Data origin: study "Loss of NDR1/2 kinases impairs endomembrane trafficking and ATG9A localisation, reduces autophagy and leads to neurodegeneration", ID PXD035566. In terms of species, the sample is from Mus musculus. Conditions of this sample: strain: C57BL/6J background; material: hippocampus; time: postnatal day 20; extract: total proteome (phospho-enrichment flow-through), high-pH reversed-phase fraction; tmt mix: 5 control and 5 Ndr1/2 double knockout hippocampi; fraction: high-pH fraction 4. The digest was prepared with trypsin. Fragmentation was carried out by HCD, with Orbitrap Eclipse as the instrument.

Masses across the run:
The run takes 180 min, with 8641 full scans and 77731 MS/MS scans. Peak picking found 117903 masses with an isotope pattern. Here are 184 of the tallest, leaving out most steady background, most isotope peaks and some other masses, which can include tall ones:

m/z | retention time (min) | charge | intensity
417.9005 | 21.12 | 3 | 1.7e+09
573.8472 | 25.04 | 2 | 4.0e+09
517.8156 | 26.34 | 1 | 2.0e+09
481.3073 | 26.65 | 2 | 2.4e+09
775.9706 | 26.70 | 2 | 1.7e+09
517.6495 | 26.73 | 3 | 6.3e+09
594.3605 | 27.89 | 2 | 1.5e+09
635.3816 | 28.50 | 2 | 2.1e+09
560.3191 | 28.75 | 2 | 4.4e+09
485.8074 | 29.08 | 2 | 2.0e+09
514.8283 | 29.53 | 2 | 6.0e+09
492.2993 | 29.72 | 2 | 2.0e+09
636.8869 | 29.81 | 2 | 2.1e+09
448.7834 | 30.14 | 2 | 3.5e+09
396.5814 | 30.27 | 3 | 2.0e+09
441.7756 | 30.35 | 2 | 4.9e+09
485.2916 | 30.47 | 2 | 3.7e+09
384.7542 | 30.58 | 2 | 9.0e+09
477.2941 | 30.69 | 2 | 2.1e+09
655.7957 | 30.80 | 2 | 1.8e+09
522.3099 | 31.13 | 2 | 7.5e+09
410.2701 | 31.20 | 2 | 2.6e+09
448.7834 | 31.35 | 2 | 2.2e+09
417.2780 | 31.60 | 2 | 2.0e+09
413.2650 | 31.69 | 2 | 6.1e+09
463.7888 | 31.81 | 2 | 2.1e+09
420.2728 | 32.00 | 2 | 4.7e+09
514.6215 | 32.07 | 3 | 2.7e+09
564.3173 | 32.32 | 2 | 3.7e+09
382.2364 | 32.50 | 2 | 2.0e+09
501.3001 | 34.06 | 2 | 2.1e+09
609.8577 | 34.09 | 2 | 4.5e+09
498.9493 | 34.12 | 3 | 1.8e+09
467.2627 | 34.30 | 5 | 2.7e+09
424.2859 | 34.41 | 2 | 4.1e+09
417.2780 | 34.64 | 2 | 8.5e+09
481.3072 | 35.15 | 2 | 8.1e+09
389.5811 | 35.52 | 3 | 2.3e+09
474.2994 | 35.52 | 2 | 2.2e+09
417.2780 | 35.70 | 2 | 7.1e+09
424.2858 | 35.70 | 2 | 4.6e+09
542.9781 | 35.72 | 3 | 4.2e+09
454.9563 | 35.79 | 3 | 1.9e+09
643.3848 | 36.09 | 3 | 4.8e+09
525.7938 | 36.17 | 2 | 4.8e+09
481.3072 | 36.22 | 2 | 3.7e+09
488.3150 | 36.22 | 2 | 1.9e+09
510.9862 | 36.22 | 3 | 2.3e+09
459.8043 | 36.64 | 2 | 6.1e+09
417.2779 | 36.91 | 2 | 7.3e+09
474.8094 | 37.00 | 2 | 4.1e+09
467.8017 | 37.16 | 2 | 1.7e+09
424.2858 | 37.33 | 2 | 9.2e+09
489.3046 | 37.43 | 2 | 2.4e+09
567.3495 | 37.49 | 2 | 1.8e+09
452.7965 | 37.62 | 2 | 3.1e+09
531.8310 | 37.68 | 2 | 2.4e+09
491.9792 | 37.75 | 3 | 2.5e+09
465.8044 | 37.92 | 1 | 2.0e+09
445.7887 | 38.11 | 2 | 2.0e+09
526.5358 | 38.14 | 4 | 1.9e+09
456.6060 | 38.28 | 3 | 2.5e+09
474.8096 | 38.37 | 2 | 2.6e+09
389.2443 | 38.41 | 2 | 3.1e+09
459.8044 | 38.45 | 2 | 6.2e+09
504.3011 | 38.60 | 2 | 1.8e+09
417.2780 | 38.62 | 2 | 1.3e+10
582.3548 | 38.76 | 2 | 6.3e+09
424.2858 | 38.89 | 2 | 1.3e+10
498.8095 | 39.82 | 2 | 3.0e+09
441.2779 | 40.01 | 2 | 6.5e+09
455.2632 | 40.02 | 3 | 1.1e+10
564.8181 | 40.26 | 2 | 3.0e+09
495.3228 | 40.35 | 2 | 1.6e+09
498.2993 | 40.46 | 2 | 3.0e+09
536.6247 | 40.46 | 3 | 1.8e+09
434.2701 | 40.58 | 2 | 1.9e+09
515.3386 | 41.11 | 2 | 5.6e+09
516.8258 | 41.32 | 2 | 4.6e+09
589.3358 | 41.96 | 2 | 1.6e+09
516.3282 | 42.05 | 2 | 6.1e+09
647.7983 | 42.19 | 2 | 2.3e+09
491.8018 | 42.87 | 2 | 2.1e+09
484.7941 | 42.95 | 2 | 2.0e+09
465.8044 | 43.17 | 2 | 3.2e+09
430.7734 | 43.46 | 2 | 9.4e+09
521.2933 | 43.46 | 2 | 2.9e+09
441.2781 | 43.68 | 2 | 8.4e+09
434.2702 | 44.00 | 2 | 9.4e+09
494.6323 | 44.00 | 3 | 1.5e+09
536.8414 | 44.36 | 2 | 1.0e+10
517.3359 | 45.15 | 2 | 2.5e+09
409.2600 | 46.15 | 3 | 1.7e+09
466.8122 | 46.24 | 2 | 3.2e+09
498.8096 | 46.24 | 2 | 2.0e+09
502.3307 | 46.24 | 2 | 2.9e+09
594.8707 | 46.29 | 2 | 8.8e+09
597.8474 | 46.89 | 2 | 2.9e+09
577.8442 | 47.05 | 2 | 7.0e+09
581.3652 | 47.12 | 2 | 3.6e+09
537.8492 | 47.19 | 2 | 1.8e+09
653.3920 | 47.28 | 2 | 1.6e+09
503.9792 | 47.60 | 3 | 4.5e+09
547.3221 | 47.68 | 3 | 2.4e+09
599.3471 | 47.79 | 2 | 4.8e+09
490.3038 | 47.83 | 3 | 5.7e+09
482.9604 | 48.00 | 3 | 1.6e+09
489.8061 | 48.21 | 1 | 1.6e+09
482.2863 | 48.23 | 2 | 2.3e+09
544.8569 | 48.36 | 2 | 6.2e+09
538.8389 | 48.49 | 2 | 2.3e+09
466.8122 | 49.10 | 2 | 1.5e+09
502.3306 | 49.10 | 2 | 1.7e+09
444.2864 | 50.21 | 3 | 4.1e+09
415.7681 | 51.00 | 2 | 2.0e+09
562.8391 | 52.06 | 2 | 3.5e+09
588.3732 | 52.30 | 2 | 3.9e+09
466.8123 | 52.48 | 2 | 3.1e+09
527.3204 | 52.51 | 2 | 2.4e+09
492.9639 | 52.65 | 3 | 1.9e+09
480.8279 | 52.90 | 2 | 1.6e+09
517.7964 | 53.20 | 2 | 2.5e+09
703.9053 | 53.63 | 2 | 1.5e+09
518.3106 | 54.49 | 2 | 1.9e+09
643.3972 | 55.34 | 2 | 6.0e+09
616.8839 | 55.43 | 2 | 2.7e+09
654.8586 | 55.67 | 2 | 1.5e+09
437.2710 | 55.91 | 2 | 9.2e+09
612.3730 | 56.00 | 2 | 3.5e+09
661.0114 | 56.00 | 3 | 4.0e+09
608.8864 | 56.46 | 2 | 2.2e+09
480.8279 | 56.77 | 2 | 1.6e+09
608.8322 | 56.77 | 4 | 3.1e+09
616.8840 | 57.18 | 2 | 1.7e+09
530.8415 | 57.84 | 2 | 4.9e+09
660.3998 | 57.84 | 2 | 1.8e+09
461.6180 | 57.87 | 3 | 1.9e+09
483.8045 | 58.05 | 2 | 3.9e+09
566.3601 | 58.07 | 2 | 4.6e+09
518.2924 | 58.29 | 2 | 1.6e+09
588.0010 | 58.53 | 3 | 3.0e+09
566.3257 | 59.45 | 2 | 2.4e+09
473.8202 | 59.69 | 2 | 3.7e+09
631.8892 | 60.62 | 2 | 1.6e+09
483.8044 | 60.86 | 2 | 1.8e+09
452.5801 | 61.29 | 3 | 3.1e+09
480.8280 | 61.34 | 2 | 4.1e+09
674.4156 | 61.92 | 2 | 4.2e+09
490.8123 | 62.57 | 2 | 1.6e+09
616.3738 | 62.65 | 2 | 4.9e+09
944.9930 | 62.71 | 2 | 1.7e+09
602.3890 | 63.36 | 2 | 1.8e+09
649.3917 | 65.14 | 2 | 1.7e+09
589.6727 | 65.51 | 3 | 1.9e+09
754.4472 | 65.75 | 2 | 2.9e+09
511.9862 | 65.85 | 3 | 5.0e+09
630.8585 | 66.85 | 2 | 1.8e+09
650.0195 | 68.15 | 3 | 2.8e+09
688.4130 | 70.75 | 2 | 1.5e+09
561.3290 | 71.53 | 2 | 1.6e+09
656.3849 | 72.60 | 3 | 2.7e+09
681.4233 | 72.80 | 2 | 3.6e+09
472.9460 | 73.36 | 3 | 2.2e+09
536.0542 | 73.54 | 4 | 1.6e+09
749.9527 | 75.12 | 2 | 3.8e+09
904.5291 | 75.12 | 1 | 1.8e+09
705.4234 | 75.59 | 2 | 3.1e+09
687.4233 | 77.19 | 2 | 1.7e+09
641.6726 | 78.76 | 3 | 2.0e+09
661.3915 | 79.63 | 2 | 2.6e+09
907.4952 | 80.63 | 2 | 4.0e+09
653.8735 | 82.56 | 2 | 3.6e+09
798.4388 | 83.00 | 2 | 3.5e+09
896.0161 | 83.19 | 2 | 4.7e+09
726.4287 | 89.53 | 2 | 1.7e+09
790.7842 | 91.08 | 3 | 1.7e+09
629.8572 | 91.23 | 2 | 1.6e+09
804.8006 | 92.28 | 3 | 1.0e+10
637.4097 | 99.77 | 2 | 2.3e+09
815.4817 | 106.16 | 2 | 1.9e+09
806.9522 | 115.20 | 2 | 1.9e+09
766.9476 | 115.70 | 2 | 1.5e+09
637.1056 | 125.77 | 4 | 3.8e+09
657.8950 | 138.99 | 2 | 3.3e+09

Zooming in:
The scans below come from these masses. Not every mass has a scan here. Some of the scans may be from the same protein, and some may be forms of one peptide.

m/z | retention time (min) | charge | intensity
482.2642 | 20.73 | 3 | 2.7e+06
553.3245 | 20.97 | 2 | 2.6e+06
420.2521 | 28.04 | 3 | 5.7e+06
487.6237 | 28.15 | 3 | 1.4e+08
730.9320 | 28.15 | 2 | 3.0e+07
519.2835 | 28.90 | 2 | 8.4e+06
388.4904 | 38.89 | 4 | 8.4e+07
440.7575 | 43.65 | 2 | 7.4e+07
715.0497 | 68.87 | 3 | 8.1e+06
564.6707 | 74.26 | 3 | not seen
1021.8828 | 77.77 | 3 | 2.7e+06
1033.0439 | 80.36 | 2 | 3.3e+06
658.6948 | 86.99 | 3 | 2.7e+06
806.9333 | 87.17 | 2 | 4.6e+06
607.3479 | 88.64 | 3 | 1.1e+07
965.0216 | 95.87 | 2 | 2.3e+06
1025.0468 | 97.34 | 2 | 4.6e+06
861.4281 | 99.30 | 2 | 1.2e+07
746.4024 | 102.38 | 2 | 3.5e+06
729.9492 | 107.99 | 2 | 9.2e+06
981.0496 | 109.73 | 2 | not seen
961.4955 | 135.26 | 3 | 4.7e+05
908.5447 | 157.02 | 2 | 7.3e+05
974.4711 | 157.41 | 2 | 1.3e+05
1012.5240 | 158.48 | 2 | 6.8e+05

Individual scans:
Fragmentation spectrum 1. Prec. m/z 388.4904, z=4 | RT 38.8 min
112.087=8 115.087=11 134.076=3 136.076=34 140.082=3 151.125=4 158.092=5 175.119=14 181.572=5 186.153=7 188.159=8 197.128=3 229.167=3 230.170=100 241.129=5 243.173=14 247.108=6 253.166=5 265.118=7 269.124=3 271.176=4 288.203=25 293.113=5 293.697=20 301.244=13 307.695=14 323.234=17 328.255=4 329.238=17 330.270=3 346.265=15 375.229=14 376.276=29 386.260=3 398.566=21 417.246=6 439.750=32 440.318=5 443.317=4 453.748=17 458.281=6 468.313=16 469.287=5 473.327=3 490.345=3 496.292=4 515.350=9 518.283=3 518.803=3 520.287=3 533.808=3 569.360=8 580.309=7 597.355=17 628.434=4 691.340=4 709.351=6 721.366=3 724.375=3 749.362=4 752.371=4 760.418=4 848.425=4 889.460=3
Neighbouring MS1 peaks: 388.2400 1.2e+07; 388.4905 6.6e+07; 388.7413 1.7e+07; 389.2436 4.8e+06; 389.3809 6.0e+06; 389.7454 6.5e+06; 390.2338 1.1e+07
Peak annotations:
112.09,imm. R-NH3
136.08,imm. Y
230.17,intact tag
243.17,b2++
301.24,a1
307.70,b3++
323.23,y3++
329.24,b1
376.28,y1
453.75,b5++
468.31,b2-NH3
469.29,y5++
515.35,y2-NH3
533.81,y6++
597.36,b3-NH3
628.43,y3-NH3
760.42,b4-NH3
889.46,b5-NH3
Best hit: [+229.1629]-VREYELRK[+229.1629] (confidence 99%)
Protein: Large ribosomal subunit protein uL5 (Rpl11, Q9CXW4)

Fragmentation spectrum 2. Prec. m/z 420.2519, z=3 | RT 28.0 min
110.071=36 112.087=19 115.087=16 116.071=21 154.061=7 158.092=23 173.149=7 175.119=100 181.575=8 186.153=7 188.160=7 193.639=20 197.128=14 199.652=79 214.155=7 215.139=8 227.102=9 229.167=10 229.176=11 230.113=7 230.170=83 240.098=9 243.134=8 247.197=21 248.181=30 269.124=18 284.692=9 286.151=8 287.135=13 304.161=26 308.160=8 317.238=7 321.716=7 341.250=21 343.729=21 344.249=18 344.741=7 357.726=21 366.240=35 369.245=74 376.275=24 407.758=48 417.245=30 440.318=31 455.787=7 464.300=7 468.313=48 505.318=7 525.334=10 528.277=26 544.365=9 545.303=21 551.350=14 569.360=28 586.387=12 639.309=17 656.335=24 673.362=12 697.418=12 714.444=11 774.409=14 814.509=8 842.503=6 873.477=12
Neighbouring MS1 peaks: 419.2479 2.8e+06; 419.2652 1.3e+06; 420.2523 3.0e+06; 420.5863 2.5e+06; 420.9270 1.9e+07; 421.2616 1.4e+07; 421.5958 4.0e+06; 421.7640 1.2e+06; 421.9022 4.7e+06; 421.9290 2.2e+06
Peak annotations:
112.09,imm. R-NH3
158.09,y1-NH3
175.12,y1
193.64,b1++
230.17,intact tag
284.69,b3-H2O++
286.15,y2-H2O
287.14,y2-NH3
304.16,y2
357.73,b4++
417.25,y3
468.31,b2-NH3
528.28,y4-NH3
545.30,y4
569.36,b3-NH3
586.39,b3
656.34,y5-NH3
673.36,y5
697.42,b4-NH3
714.44,b4
774.41,y6
814.51,a5
842.50,b5
873.48,y7
Best hit: [+229.1629]-RVTQQLER (confidence 99%)
Protein: Charged multivesicular body protein 6 (Chmp6, P0C0A3)

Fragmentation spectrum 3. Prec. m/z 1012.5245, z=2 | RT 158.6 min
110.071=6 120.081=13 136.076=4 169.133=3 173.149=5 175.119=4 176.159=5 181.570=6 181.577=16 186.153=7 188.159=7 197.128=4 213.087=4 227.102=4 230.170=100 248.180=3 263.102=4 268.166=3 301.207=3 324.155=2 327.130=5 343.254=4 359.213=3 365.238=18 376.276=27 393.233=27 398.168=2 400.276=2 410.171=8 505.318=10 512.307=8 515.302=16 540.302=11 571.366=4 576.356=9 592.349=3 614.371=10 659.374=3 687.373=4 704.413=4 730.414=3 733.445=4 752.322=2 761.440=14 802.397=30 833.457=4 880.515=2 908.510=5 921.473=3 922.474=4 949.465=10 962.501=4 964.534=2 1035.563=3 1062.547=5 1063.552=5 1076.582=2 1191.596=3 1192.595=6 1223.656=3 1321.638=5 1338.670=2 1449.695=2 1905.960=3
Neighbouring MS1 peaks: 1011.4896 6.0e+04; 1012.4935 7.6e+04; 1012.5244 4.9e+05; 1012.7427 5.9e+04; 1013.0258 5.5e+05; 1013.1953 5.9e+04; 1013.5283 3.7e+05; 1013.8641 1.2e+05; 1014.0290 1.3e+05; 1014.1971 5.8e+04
Peak annotations:
120.08,imm. F
136.08,imm. Y
230.17,intact tag
365.24,a1
376.28,y1
393.23,b1
410.17,internal FFD
505.32,y2
512.31,a2
540.30,b2
576.36,y3
659.37,a3
687.37,b3
704.41,y4
802.40,b4
833.46,y5
921.47,a5
949.47,b5
962.50,y6
1062.55,b6
1063.55,b6 isotope
1191.60,b7
Best hit: [+229.1629]-YFFDFLEEQAEK[+229.1629] (confidence 99%)
Protein: Plexin-D1 (Plxnd1, Q3UH93)

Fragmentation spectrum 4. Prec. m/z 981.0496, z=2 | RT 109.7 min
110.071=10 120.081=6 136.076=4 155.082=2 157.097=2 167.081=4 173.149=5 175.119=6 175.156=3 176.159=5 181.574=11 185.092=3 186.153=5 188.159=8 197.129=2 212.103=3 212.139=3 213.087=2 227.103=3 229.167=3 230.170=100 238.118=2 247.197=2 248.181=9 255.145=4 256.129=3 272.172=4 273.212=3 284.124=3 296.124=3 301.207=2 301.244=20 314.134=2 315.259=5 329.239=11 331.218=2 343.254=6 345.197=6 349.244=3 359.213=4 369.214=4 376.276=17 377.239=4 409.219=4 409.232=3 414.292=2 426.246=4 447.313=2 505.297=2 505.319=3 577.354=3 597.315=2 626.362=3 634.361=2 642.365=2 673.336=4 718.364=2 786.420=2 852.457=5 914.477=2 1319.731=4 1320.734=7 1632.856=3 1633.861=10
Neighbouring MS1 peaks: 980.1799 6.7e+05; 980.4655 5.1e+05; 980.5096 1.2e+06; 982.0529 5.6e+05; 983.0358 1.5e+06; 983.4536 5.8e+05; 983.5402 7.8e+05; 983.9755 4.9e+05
Peak annotations:
175.12,y1
230.17,intact tag
255.15,y2-NH3
272.17,y2
301.24,a1
329.24,b1
409.22,y4-NH3
426.25,y4
626.36,y6
642.37,b4
852.46,y8
1319.73,y13
1632.86,y16
Best hit: [+229.1629]-VPSEPSALVPELSPGPR (confidence 90%)
Protein: NAC-alpha domain-containing protein 1 (Nacad, Q5SWP3)

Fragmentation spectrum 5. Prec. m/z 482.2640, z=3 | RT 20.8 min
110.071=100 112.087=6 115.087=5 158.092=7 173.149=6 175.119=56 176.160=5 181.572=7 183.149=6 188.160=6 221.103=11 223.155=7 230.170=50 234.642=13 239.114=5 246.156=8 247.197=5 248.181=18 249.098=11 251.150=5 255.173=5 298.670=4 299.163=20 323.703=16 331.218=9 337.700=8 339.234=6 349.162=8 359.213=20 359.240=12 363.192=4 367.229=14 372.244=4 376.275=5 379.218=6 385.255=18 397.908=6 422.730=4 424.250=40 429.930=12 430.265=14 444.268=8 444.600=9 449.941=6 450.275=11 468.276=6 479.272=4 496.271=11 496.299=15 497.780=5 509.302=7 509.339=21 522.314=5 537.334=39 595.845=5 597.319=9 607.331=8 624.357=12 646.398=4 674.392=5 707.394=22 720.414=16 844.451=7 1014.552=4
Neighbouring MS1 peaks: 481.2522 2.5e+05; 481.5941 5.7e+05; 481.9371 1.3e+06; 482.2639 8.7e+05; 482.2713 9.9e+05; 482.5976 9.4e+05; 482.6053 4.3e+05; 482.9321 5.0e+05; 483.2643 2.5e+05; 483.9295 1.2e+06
Peak annotations:
110.07,imm. H
112.09,imm. R-NH3
158.09,y1-NH3
175.12,y1
223.16,internal IH-CO
230.17,intact tag
246.16,y2
251.15,internal IH
337.70,b4++
339.23,a1
359.24,y3
367.23,b1
424.25,b2
479.27,y4-NH3
496.30,y4
509.34,a3
537.33,b3
607.33,y5-NH3
624.36,y5
646.40,a4
674.39,b4
707.39,y6-CH4SO
844.45,y7-CH4SO
1014.55,y9-CH4SO
Best hit: [+229.1629]-HGIHM[+15.9949]QHIAR (confidence 99%)
Protein: Low molecular weight phosphotyrosine protein phosphatase (Acp1, Q9D358)

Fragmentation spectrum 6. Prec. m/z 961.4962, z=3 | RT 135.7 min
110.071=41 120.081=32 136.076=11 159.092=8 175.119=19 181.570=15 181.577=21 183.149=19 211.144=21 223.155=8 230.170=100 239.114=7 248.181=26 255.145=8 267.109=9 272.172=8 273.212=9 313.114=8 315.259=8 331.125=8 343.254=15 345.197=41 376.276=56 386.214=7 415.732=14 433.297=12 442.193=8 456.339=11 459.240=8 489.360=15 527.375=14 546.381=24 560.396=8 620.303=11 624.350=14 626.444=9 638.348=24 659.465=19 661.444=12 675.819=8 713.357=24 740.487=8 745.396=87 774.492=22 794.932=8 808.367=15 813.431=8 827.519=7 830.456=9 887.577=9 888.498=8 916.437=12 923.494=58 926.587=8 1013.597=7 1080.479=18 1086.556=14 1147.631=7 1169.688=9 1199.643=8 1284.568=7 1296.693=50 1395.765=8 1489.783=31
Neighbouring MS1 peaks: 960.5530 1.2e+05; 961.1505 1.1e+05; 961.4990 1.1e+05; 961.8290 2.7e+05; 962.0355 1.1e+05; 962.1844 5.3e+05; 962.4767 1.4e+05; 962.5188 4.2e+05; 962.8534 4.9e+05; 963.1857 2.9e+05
Peak annotations:
110.07,imm. H
120.08,imm. F
230.17,intact tag
345.20,b1
376.28,y1
459.24,b2
489.36,y2
546.38,y3
659.47,y4
774.49,y5
808.37,b5
887.58,y6
1080.48,b8
1284.57,b10
Best hit: [+229.1629]-N[+0.9840]NFSDTGNFGFGIQEHIDLGIK[+229.1629] (confidence 95%)
Protein: Large ribosomal subunit protein uL5 (Rpl11, Q9CXW4)

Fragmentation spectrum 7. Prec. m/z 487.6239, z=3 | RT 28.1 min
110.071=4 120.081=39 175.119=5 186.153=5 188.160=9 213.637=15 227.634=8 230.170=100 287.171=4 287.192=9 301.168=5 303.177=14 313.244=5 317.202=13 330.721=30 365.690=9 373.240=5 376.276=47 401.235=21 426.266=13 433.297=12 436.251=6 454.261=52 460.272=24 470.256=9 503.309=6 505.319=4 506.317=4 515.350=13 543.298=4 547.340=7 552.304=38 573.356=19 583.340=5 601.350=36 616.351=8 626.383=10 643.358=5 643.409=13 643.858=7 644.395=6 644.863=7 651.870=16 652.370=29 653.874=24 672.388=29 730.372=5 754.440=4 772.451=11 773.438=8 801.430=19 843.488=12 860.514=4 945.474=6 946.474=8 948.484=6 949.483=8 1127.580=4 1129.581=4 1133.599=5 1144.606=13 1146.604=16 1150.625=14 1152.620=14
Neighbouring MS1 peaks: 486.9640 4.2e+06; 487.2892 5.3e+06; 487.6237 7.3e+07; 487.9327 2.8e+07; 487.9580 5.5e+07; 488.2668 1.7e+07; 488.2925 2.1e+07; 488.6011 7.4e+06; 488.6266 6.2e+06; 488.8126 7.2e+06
Peak annotations:
230.17,intact tag
287.19,b1
330.72,y3++
373.24,a2
376.28,y1
401.24,b2
460.27,a3
470.26,b3-H2O
515.35,y2-NH3
543.30,b8++
573.36,a4
583.34,b4-H2O
601.35,b4
643.41,y3-NH3
644.40,a5
672.39,b5
772.45,y4-NH3
773.44,a6
801.43,b6
843.49,y5-NH3
860.51,y5
Best hit: [+229.1629]-GNSLAEQRK[+229.1629] (confidence 99%)
Protein: TOM1-like protein 2 (Tom1l2, Q5SRX1)

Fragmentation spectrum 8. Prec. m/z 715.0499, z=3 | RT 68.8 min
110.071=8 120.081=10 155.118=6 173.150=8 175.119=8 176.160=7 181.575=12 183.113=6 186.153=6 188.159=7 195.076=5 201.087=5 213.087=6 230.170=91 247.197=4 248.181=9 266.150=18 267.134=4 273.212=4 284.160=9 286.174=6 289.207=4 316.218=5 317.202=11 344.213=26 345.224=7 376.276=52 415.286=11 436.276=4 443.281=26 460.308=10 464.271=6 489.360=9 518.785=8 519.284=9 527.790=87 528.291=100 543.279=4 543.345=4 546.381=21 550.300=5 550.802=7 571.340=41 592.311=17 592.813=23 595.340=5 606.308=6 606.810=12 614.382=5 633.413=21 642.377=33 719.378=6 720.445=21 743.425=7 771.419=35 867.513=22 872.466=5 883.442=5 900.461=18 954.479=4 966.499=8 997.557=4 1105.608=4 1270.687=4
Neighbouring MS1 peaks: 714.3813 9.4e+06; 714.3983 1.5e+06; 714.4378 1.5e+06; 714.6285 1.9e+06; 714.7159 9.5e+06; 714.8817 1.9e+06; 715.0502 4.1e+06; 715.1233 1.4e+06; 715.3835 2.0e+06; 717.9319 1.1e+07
Peak annotations: none
Best hit: no confident match

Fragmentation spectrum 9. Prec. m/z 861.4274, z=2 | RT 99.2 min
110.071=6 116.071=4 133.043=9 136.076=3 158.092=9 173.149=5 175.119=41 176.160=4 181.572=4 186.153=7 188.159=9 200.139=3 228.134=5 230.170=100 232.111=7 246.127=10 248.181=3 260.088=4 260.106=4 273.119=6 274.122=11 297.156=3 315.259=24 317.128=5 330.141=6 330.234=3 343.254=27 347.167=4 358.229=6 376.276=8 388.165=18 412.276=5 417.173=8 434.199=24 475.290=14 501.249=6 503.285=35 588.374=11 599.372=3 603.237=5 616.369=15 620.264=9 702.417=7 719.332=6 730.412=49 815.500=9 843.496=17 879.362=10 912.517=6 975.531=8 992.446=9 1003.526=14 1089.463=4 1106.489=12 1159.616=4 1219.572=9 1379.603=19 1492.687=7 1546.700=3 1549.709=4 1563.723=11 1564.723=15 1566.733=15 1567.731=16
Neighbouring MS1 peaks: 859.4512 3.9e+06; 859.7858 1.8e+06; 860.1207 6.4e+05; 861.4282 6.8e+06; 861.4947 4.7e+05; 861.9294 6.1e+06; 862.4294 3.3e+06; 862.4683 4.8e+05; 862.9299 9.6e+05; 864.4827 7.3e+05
Peak annotations:
133.04,imm. C(cam)
158.09,y1-NH3
175.12,y1
200.14,internal LN-CO
228.13,internal LN
230.17,intact tag
232.11,internal C[+57.0215]V-CO
246.13,internal C[+57.0215]L-CO
260.09,internal SGD
260.11,internal C[+57.0215]V
273.12,y2-NH3
274.12,internal C[+57.0215]L
315.26,a1
317.13,internal C[+57.0215]VG
330.14,y3-NH3
343.25,b1
347.17,y3
388.17,internal C[+57.0215]LN
417.17,y4-NH3
434.20,y4
475.29,a2
501.25,internal C[+57.0215]LNI
503.29,b2
588.37,a3
603.24,y6-NH3
616.37,b3
620.26,y6
702.42,a4
719.33,y7
730.41,b4
815.50,a5
843.50,b5
879.36,y8
975.53,a6
992.45,y9
1003.53,b6
1089.46,y10-NH3
1106.49,y10
1159.62,b8
1219.57,y11
1379.60,y12
Best hit: [+229.1629]-LC[+57.0215]LNIC[+57.0215]VGESGDR (confidence 99%)
Protein: Large ribosomal subunit protein uL5 (Rpl11, Q9CXW4)

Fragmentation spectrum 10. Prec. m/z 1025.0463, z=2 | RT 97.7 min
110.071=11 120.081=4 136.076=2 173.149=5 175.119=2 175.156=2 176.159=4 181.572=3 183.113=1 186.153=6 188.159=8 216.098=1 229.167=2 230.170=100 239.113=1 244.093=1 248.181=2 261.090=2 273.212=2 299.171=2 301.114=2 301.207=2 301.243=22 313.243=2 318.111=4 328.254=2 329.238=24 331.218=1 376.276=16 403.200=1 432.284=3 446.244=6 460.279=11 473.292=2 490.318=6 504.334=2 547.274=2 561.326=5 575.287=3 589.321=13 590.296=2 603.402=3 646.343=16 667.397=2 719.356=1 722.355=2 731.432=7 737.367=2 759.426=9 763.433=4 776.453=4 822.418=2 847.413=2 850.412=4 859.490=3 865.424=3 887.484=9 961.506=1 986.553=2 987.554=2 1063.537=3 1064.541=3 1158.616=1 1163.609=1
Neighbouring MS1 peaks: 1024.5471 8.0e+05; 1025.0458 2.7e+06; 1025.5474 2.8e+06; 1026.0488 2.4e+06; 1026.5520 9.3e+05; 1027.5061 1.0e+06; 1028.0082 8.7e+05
Peak annotations:
230.17,intact tag
299.17,internal GLQ
301.11,internal GNE
301.24,a1
318.11,internal MEG
329.24,b1
376.28,y1
432.28,a2
460.28,b2
473.29,y2-NH3
490.32,y2
561.33,a3
589.32,b3
603.40,y3
646.34,b4
731.43,a5
759.43,b5
763.43,y4
859.49,a6
887.48,b6
986.55,b7
987.55,b7 isotope
1063.54,y7
1064.54,y7 isotope
Best hit: [+229.1629]-VMEGLQVGNEC[+57.0215]LNK[+229.1629] (confidence 99%)
Protein: Charged multivesicular body protein 6 (Chmp6, P0C0A3)

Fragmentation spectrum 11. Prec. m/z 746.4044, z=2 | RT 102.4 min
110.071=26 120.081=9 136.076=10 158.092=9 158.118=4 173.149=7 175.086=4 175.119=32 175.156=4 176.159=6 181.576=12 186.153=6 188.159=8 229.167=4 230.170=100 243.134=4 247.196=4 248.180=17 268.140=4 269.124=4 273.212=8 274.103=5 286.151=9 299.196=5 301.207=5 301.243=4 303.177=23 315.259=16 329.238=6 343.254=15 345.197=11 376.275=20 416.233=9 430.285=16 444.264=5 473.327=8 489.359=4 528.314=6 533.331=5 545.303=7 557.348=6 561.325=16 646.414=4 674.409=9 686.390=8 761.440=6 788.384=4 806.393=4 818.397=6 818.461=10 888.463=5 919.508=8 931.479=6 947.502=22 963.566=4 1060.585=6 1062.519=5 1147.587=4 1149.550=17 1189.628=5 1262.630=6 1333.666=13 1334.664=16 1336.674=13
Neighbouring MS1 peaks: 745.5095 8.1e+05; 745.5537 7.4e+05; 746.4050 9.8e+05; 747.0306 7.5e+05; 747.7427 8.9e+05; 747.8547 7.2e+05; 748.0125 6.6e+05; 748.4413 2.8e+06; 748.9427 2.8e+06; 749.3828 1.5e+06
Peak annotations:
158.09,y1-NH3
175.12,y1
230.17,intact tag
274.10,internal SGE
286.15,y2-NH3
303.18,y2
315.26,a1
343.25,b1
430.29,b2
533.33,a3
545.30,y4
561.33,b3
646.41,a4
674.41,b4
761.44,b5
818.40,y7
818.46,b6
919.51,a7
931.48,y8
947.50,b7
1060.59,b8
1062.52,y9
1149.55,y10
1189.63,b9
Best hit: [+229.1629]-LSMLSGELEQR (confidence 99%)
Protein: Coiled-coil domain-containing protein 92 (Ccdc92, Q8VDN4)

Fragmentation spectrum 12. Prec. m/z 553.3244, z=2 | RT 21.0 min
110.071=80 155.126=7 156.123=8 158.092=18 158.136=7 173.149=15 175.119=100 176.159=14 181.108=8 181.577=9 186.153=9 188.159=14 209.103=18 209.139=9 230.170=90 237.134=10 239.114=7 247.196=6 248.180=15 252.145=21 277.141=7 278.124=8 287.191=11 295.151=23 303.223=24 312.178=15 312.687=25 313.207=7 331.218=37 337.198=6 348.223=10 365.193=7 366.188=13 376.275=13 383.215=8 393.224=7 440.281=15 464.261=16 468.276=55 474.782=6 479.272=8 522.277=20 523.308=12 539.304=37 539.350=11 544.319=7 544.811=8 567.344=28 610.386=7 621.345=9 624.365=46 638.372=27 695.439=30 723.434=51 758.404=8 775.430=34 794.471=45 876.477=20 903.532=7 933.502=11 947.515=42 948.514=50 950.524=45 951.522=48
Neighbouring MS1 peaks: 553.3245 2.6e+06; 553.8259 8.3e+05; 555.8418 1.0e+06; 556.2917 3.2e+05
Peak annotations:
110.07,imm. H
158.09,y1-NH3
175.12,y1
181.11,internal AH-CO
209.10,internal AH
209.14,internal HV-CO
230.17,intact tag
237.13,internal HV
295.15,y2-NH3
303.22,a1
312.18,y2
312.69,b4++
331.22,b1
365.19,internal GVAH
366.19,y3-NH3
383.22,y3
393.22,internal HVGV
440.28,a2
468.28,b2
522.28,y5-NH3
539.30,y5
539.35,a3
544.32,p-H2O++
544.81,p-NH3++
567.34,b3
621.35,y6-NH3
624.37,b4
638.37,y6
695.44,a5
723.43,b5
758.40,y7-NH3
775.43,y7
794.47,b6
Best hit: [+229.1629]-THVGVAHR (confidence 99%)
Protein: Coiled-coil domain-containing protein 92 (Ccdc92, Q8VDN4)

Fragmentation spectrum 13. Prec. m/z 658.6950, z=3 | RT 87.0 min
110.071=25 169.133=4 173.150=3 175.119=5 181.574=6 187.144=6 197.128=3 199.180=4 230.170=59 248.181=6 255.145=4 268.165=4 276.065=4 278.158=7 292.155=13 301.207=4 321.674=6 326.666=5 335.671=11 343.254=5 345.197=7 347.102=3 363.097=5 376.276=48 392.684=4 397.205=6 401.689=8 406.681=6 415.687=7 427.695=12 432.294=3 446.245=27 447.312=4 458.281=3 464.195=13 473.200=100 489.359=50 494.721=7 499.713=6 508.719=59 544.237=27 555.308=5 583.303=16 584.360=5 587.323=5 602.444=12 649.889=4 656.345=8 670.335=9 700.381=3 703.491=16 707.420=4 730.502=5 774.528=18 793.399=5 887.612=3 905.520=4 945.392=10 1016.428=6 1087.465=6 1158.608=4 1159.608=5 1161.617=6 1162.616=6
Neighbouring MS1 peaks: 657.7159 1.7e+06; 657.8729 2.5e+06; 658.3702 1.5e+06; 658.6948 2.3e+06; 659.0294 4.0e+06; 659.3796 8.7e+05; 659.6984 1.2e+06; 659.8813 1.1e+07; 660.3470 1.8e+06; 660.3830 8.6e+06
Peak annotations:
110.07,imm. H
230.17,intact tag
276.07,internal C[+57.0215]D
292.16,b3++
326.67,b4-H2O++
335.67,b4++
347.10,internal C[+57.0215]DA
363.10,internal SC[+57.0215]D
376.28,y1
406.68,b5-H2O++
415.69,b5++
446.25,b2
464.20,b6-H2O++
473.20,b6++
489.36,y2
499.71,b7-H2O++
508.72,b7++
544.24,b8++
555.31,a3
583.30,b3
602.44,y3
670.34,b4
703.49,y4
774.53,y5
887.61,y6
945.39,b6
1016.43,b7
1087.47,b8
Best hit: [+229.1629]-TDHSC[+57.0215]DAAIATILK[+229.1629] (confidence 99%)
Protein: NAC-alpha domain-containing protein 1 (Nacad, Q5SWP3)

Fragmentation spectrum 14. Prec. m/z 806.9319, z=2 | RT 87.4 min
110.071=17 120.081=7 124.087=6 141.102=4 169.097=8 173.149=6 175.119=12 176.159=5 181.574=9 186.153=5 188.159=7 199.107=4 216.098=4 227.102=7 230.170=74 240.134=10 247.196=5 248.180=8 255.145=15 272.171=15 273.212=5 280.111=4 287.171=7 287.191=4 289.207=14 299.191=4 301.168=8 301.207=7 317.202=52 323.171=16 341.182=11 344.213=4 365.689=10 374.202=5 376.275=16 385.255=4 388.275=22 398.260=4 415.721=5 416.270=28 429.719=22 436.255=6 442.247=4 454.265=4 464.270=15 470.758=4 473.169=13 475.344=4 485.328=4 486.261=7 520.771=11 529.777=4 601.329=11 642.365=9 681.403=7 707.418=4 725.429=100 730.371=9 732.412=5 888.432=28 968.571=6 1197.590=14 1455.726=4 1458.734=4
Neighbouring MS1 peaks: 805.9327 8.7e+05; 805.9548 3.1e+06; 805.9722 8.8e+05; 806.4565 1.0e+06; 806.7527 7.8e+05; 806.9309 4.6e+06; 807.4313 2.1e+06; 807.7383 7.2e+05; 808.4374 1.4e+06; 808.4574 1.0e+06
Peak annotations:
141.10,internal PA-CO
169.10,internal PA
175.12,y1
199.11,internal PE-CO
227.10,internal PE
230.17,intact tag
240.13,internal PAA
255.15,y2-NH3
272.17,y2
289.21,a1
317.20,b1
341.18,internal PAAT
385.26,y3
388.28,a2
398.26,b2-H2O
416.27,b2
454.27,internal PAATI
473.17,internal PEMD
485.33,a3
642.37,b4
707.42,y7-H2O
725.43,y7
888.43,b6
1197.59,y11
Best hit: [+229.1629]-SVPEMDPAATIPR (confidence 99%)
Protein: TOM1-like protein 2 (Tom1l2, Q5SRX1)

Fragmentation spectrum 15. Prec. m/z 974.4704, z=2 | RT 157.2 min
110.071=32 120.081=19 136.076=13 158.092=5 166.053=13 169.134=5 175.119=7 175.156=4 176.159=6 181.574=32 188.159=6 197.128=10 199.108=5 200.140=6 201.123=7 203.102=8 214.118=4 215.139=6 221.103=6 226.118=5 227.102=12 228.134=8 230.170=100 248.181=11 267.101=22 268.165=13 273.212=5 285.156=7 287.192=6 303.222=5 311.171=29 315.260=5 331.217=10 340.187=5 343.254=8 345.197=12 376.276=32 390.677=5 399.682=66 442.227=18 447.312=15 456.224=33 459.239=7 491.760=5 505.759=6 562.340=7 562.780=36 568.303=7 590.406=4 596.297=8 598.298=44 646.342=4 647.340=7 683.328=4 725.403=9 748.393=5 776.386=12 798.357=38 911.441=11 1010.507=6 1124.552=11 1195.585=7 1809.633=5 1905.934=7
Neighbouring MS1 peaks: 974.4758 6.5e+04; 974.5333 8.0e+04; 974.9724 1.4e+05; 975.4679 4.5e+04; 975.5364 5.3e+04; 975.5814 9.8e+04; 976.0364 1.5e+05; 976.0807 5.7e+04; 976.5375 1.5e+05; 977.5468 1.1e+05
Peak annotations:
110.07,imm. H
166.05,y1
203.10,y2-CH4SO
230.17,intact tag
267.10,y2
285.16,internal VNA
345.20,b1
442.23,internal DIVN
459.24,b2
505.76,b7++
562.78,b8++
568.30,a3
596.30,b3
598.30,b9++
683.33,b4
798.36,b5
911.44,b6
1010.51,b7
1124.55,b8
1195.59,b9
Best hit: [+229.1629]-DNHSDIVNAIMELTM[+15.9949] (confidence 98%)
Protein: NAC-alpha domain-containing protein 1 (Nacad, Q5SWP3)

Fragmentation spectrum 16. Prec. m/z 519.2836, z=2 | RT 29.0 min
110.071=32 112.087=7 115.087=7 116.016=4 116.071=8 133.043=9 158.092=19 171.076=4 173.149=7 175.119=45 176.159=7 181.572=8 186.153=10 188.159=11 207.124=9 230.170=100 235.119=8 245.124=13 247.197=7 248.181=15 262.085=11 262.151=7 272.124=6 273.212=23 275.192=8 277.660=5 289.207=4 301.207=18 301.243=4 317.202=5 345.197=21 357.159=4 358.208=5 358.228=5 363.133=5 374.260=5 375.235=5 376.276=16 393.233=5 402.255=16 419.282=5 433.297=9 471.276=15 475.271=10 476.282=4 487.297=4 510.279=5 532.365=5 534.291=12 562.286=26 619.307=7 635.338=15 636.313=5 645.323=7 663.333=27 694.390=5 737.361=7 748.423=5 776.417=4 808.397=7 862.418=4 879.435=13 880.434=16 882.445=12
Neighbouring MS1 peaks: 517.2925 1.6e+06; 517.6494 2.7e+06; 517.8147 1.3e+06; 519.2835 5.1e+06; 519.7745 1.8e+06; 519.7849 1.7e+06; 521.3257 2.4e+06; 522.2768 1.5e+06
Peak annotations:
112.09,imm. R-NH3
133.04,imm. C(cam)
158.09,y1-NH3
175.12,y1
230.17,intact tag
245.12,y2-NH3
262.15,y2
273.21,a1
301.21,b1
358.21,y3-NH3
363.13,internal TC[+57.0215]T
374.26,a2
375.24,y3
402.26,b2
476.28,y4
510.28,p-H2O++
534.29,a3
562.29,b3
635.34,a4
636.31,y5
645.32,b4-H2O
663.33,b4
737.36,y6
748.42,a5
776.42,b5
Best hit: [+229.1629]-ATC[+57.0215]TLSR (confidence 99%)
Protein: NAC-alpha domain-containing protein 1 (Nacad, Q5SWP3)

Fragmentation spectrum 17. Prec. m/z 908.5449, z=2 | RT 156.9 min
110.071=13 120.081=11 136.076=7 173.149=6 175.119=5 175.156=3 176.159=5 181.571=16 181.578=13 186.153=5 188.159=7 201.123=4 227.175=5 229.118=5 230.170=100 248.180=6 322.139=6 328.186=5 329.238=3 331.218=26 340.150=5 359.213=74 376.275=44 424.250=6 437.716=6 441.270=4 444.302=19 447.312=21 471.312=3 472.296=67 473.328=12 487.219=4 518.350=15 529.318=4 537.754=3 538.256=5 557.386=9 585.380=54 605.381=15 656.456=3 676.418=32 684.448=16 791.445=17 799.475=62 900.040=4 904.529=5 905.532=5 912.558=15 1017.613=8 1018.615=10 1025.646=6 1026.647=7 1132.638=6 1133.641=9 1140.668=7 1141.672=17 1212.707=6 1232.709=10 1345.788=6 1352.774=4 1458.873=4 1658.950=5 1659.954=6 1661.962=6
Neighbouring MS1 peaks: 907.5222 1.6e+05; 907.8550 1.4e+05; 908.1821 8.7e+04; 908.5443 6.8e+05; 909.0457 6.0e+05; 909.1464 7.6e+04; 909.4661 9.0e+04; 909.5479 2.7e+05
Peak annotations:
201.12,internal DL-CO
227.18,internal LL
229.12,internal DL
230.17,intact tag
328.19,internal LVD
331.22,a1
359.21,b1
376.28,y1
441.27,internal LLVD
444.30,a2
447.31,y2
472.30,b2
518.35,y3
557.39,a3
585.38,b3
605.38,y4
656.46,a4
676.42,y5
684.45,b4
791.45,y6
799.48,b5
904.53,y7
905.53,y7 isotope
912.56,b6
1017.61,y8
1018.62,y8 isotope
1025.65,b7
1026.65,b7 isotope
1132.64,y9
1140.67,b8
Best hit: [+229.1629]-ELLVDLIDASAAK[+229.1629] (confidence 99%)
Protein: Plexin-D1 (Plxnd1, Q3UH93)

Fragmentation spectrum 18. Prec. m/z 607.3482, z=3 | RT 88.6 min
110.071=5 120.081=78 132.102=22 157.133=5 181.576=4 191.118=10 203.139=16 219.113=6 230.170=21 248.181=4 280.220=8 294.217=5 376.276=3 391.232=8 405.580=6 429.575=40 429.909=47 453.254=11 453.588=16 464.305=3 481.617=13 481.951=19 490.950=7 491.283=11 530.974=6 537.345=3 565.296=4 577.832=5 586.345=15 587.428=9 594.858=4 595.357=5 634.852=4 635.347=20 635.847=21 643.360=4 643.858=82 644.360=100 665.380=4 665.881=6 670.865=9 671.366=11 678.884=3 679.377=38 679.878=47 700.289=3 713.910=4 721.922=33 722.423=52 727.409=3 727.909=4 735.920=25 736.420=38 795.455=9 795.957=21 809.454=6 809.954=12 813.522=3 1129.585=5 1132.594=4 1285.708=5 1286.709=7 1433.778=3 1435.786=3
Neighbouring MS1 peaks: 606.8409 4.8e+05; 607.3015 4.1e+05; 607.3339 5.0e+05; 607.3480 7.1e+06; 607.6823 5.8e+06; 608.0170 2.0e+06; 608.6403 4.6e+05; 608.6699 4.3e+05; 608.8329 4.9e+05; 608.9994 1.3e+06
Peak annotations:
120.08,imm. F
132.10,y1
203.14,y2
230.17,intact tag
294.22,b1++
577.83,b6-NH3++
586.35,b6++
587.43,b1
634.85,b7-H2O++
635.35,b7-NH3++
635.85,b7-NH3++ isotope
643.86,b7++
644.36,b7++ isotope
670.87,b8-NH3++
671.37,b8-NH3++ isotope
679.38,b8++
679.88,b8++ isotope
700.29,internal PERSDD
727.41,b9-NH3++
727.91,b9-NH3++ isotope
735.92,b9++
736.42,b9++ isotope
809.45,b10++
813.52,b3
1286.71,b7
Best hit: [+229.1629]-K[+229.1629]PERSDDALFAL (confidence 99%)
Protein: TOM1-like protein 2 (Tom1l2, Q5SRX1)

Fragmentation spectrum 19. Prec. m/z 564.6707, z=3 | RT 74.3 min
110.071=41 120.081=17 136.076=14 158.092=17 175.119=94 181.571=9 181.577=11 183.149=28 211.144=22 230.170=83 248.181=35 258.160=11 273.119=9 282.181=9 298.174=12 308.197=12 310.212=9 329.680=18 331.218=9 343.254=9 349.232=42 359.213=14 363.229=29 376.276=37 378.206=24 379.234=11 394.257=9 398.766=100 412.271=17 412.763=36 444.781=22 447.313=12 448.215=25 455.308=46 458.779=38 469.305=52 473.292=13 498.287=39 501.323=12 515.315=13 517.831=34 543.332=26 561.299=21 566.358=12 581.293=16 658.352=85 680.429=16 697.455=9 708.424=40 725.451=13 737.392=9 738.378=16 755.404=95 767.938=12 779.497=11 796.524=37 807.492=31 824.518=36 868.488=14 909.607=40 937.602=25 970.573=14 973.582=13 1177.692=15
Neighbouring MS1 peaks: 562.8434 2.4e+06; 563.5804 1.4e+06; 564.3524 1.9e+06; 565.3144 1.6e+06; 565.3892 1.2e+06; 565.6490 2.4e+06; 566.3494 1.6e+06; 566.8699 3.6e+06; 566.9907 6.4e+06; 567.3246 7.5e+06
Peak annotations:
158.09,y1-NH3
175.12,y1
183.15,internal PL-CO
211.14,internal PL
230.17,intact tag
258.16,b2++
273.12,y2-NH3
282.18,internal PIA
298.17,b3-NH3++
308.20,internal IPP
310.21,internal PLV
329.68,y6++
331.22,a1
359.21,b1
363.23,b4++
378.21,y7++
379.23,internal PPIA
412.76,b5++
448.22,y4
469.31,b6++
498.29,b2-NH3
515.32,b2
517.83,b7++
561.30,y5
566.36,b8++
581.29,internal PPIASD
658.35,y6
697.46,a4
708.42,b4-NH3
725.45,b4
737.39,y7-H2O
738.38,y7-NH3
755.40,y7
796.52,a5
807.49,b5-NH3
824.52,b5
868.49,y8
909.61,a6
937.60,b6
1177.69,y11
Best hit: [+229.1629]-ERPLVIPPIASDR (confidence 99%)
Protein: Coiled-coil domain-containing protein 92 (Ccdc92, Q8VDN4)

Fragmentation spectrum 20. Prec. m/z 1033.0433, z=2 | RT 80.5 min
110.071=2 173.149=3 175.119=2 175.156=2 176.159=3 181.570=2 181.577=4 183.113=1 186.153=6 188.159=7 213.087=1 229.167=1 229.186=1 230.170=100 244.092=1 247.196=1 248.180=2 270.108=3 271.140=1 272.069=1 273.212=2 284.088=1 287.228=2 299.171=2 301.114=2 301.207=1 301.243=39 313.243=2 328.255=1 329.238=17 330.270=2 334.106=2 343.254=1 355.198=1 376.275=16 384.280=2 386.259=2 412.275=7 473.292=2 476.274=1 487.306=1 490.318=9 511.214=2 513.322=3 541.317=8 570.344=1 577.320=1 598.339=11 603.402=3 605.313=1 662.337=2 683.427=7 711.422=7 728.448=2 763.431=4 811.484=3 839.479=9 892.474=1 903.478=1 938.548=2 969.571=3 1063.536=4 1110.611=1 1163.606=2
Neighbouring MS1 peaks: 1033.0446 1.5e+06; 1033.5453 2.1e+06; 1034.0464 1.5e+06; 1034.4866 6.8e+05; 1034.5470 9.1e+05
Compared with scan 10, this peptide measures about 15.99 Da heavier. Recurring here: scan 10's b1, y1, y2, y3, y4 and y7. Moved by the same mass: that scan's b2 to 476.27, b3 to 605.31, b4 to 662.34, b6 to 903.48.
Peak annotations:
230.17,intact tag
271.14,internal VGN
299.17,internal GLQ
301.11,internal GNE
301.24,a1
329.24,b1
334.11,internal M[+15.9949]EG
376.28,y1
412.28,b2-CH4SO
473.29,y2-NH3
476.27,b2
490.32,y2
541.32,b3-CH4SO
577.32,a3
598.34,b4-CH4SO
603.40,y3
605.31,b3
662.34,b4
711.42,b5-CH4SO
763.43,y4
839.48,b6-CH4SO
892.47,y5
903.48,b6
938.55,b7-CH4SO
1063.54,y7
Best hit: [+229.1629]-VM[+15.9949]EGLQVGNEC[+57.0215]LNK[+229.1629] (confidence 99%)
Protein: Charged multivesicular body protein 6 (Chmp6, P0C0A3)

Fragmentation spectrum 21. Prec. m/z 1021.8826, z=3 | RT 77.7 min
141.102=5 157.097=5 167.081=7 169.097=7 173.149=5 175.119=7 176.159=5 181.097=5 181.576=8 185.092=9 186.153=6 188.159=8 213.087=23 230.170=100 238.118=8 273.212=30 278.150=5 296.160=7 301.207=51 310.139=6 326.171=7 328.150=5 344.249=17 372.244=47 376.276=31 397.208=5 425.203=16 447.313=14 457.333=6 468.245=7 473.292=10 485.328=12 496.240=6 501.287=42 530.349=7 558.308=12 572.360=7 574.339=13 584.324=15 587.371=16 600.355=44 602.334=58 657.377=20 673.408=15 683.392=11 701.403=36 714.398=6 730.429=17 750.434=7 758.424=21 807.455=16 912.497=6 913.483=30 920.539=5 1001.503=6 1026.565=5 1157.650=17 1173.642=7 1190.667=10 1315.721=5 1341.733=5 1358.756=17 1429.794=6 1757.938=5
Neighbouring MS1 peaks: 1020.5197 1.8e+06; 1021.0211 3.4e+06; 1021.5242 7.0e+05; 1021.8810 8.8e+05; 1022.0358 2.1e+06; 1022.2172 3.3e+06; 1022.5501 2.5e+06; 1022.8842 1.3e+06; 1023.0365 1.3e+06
Peak annotations:
141.10,internal AP-CO
157.10,internal PS-CO
167.08,internal PS-H2O
169.10,internal AP
185.09,internal PS
213.09,internal PD
230.17,intact tag
273.21,a1
278.15,internal PPT-H2O
296.16,internal PPT
301.21,b1
310.14,internal PTE-H2O
326.17,internal PDL
328.15,internal PTE
344.25,a2
372.24,b2
376.28,y1
425.20,internal PPTE
473.29,a3
496.24,internal PPTEA
501.29,b3
574.34,a4
584.32,b4-H2O
602.33,b4
673.41,a5
683.39,b5-H2O
701.40,b5
913.48,b7
1026.57,b8
1173.64,y9-NH3
1190.67,y9
1341.73,y11-NH3
1358.76,y11
1429.79,y12
Best hit: [+229.1629]-AAETVPDLPSPPTEAPAPASNTSTRK[+229.1629] (confidence 90%)
Protein: TOM1-like protein 2 (Tom1l2, Q5SRX1)
Looks chimeric with: [+229.1629]-AALDGTPGM[+15.9949]IGYGM[+15.9949]AK[+229.1629], 2+, precursor 1022.04. Ions: y2 447.31, b3 485.33, b4 600.36, b5 657.38, b6 758.42, b8 912.50

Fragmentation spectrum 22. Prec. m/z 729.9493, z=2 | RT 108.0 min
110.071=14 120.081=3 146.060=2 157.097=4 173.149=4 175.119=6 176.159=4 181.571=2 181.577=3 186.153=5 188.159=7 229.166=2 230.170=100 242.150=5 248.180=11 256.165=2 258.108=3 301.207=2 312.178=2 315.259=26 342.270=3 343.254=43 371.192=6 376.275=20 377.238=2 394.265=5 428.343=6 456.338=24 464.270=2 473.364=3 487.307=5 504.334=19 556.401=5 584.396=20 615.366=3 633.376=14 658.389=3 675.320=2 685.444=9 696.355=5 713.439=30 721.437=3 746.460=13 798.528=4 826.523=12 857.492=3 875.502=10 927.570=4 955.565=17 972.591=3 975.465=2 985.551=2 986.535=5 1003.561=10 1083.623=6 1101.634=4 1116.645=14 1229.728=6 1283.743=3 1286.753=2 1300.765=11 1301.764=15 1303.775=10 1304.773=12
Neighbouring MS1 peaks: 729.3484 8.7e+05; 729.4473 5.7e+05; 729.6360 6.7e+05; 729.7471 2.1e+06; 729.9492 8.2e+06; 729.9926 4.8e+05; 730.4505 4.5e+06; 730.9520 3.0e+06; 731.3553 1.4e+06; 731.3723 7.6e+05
Peak annotations:
230.17,intact tag
242.15,internal LQ
258.11,internal QE
315.26,a1
343.25,b1
371.19,internal LQE
376.28,y1
428.34,a2
456.34,b2
487.31,y2-NH3
504.33,y2
556.40,a3
584.40,b3
615.37,y3-H2O
633.38,y3
685.44,a4
713.44,b4
721.44,p-NH3++
746.46,y4
798.53,a5
826.52,b5
857.49,y5-H2O
875.50,y5
927.57,a6
955.57,b6
985.55,y6-H2O
986.54,y6-NH3
1003.56,y6
1083.62,b7
1116.65,y7
Best hit: [+229.1629]-LLQELEQK[+229.1629] (confidence 99%)
Protein: Coiled-coil domain-containing protein 92 (Ccdc92, Q8VDN4)

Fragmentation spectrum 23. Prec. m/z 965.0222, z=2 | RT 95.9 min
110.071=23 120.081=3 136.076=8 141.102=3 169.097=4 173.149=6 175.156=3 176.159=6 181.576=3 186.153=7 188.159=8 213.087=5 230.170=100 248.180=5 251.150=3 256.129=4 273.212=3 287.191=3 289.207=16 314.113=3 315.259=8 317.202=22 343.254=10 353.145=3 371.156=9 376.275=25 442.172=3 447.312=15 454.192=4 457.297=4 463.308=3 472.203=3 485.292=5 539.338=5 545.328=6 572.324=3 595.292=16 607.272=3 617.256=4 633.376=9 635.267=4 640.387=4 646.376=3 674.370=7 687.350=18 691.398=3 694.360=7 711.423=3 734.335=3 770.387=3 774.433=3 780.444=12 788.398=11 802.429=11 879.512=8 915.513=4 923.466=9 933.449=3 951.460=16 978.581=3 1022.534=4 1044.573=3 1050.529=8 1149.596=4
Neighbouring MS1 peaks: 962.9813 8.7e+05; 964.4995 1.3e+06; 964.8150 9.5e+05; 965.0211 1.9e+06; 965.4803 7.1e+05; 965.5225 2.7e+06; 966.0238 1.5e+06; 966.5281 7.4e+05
Peak annotations:
120.08,imm. F
136.08,imm. Y
230.17,intact tag
256.13,internal PAS
289.21,a1
317.20,b1
371.16,internal PASD
376.28,y1
447.31,y2
457.30,a3
472.20,internal PASDT
485.29,b3
572.32,b4
633.38,y4
635.27,internal PASDTY
687.35,b5
770.39,b6-H2O
780.44,y5
788.40,b6
879.51,y6
923.47,a7
933.45,b7-H2O
951.46,b7
978.58,y7
1022.53,a8
1050.53,b8
1149.60,b9
Best hit: [+229.1629]-SPASDTYVVFGEAK[+229.1629] (confidence 99%)
Protein: NAC-alpha domain-containing protein 1 (Nacad, Q5SWP3)

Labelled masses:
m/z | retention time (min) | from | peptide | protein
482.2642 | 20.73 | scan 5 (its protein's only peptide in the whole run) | [+229.1629]-HGIHM[+15.9949]QHIAR | Acp1 (rests on one peptide)
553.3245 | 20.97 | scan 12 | [+229.1629]-THVGVAHR | Ccdc92
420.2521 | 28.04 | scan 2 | [+229.1629]-RVTQQLER | Chmp6
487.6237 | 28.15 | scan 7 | [+229.1629]-GNSLAEQRK[+229.1629] | Tom1l2
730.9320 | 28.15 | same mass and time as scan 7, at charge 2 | [+229.1629]-GNSLAEQRK[+229.1629] | Tom1l2
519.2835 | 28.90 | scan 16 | [+229.1629]-ATC[+57.0215]TLSR | Nacad
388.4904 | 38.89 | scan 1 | [+229.1629]-VREYELRK[+229.1629] | Rpl11
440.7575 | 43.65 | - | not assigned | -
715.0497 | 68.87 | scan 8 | not assigned | -
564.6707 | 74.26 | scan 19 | [+229.1629]-ERPLVIPPIASDR | Ccdc92
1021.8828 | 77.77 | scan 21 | [+229.1629]-AAETVPDLPSPPTEAPAPASNTSTRK[+229.1629] | Tom1l2
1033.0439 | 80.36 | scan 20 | [+229.1629]-VM[+15.9949]EGLQVGNEC[+57.0215]LNK[+229.1629] | Chmp6
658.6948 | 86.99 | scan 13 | [+229.1629]-TDHSC[+57.0215]DAAIATILK[+229.1629] | Nacad
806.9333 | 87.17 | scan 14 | [+229.1629]-SVPEMDPAATIPR | Tom1l2
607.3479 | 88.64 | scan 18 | [+229.1629]-K[+229.1629]PERSDDALFAL | Tom1l2
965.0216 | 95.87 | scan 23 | [+229.1629]-SPASDTYVVFGEAK[+229.1629] | Nacad
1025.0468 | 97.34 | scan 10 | [+229.1629]-VMEGLQVGNEC[+57.0215]LNK[+229.1629] | Chmp6
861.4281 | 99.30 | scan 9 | [+229.1629]-LC[+57.0215]LNIC[+57.0215]VGESGDR | Rpl11
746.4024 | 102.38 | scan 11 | [+229.1629]-LSMLSGELEQR | Ccdc92
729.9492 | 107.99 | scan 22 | [+229.1629]-LLQELEQK[+229.1629] | Ccdc92
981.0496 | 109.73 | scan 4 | [+229.1629]-VPSEPSALVPELSPGPR | Nacad
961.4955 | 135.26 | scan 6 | [+229.1629]-N[+0.9840]NFSDTGNFGFGIQEHIDLGIK[+229.1629] | Rpl11
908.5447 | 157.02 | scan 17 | [+229.1629]-ELLVDLIDASAAK[+229.1629] | Plxnd1
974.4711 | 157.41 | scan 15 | [+229.1629]-DNHSDIVNAIMELTM[+15.9949] | Nacad
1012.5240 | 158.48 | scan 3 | [+229.1629]-YFFDFLEEQAEK[+229.1629] | Plxnd1

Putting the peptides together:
- Scans 1, 6 and 9: 3 peptides of Large ribosomal subunit protein uL5 (Rpl11, Q9CXW4). These scans cover residues 20-32 and 89-118 of its 178 residues.
- Scans 2, 10 and 20: 2 peptides of Charged multivesicular body protein 6 (Chmp6, P0C0A3). These scans cover residues 36-43 and 100-113 of its 200 residues.
- Scans 3 and 17: 2 peptides of Plexin-D1 (Plxnd1, Q3UH93). These scans cover residues 1465-1477 and 1739-1750 of its 1925 residues.
- Scans 4, 13, 15, 16 and 23: 5 peptides of NAC-alpha domain-containing protein 1 (Nacad, Q5SWP3). These scans cover residues 90-103, 1081-1087, 1398-1411, 1429-1445 and 1490-1504 of its 1504 residues.
- Scans 7, 14, 18 and 21: 4 peptides of TOM1-like protein 2 (Tom1l2, Q5SRX1). These scans cover residues 168-180, 392-400 and 470-507 of its 507 residues.
- Scans 11, 12, 19 and 22: 4 peptides of Coiled-coil domain-containing protein 92 (Ccdc92, Q8VDN4). These scans cover residues 88-95, 124-134, 242-254 and 270-277 of its 314 residues.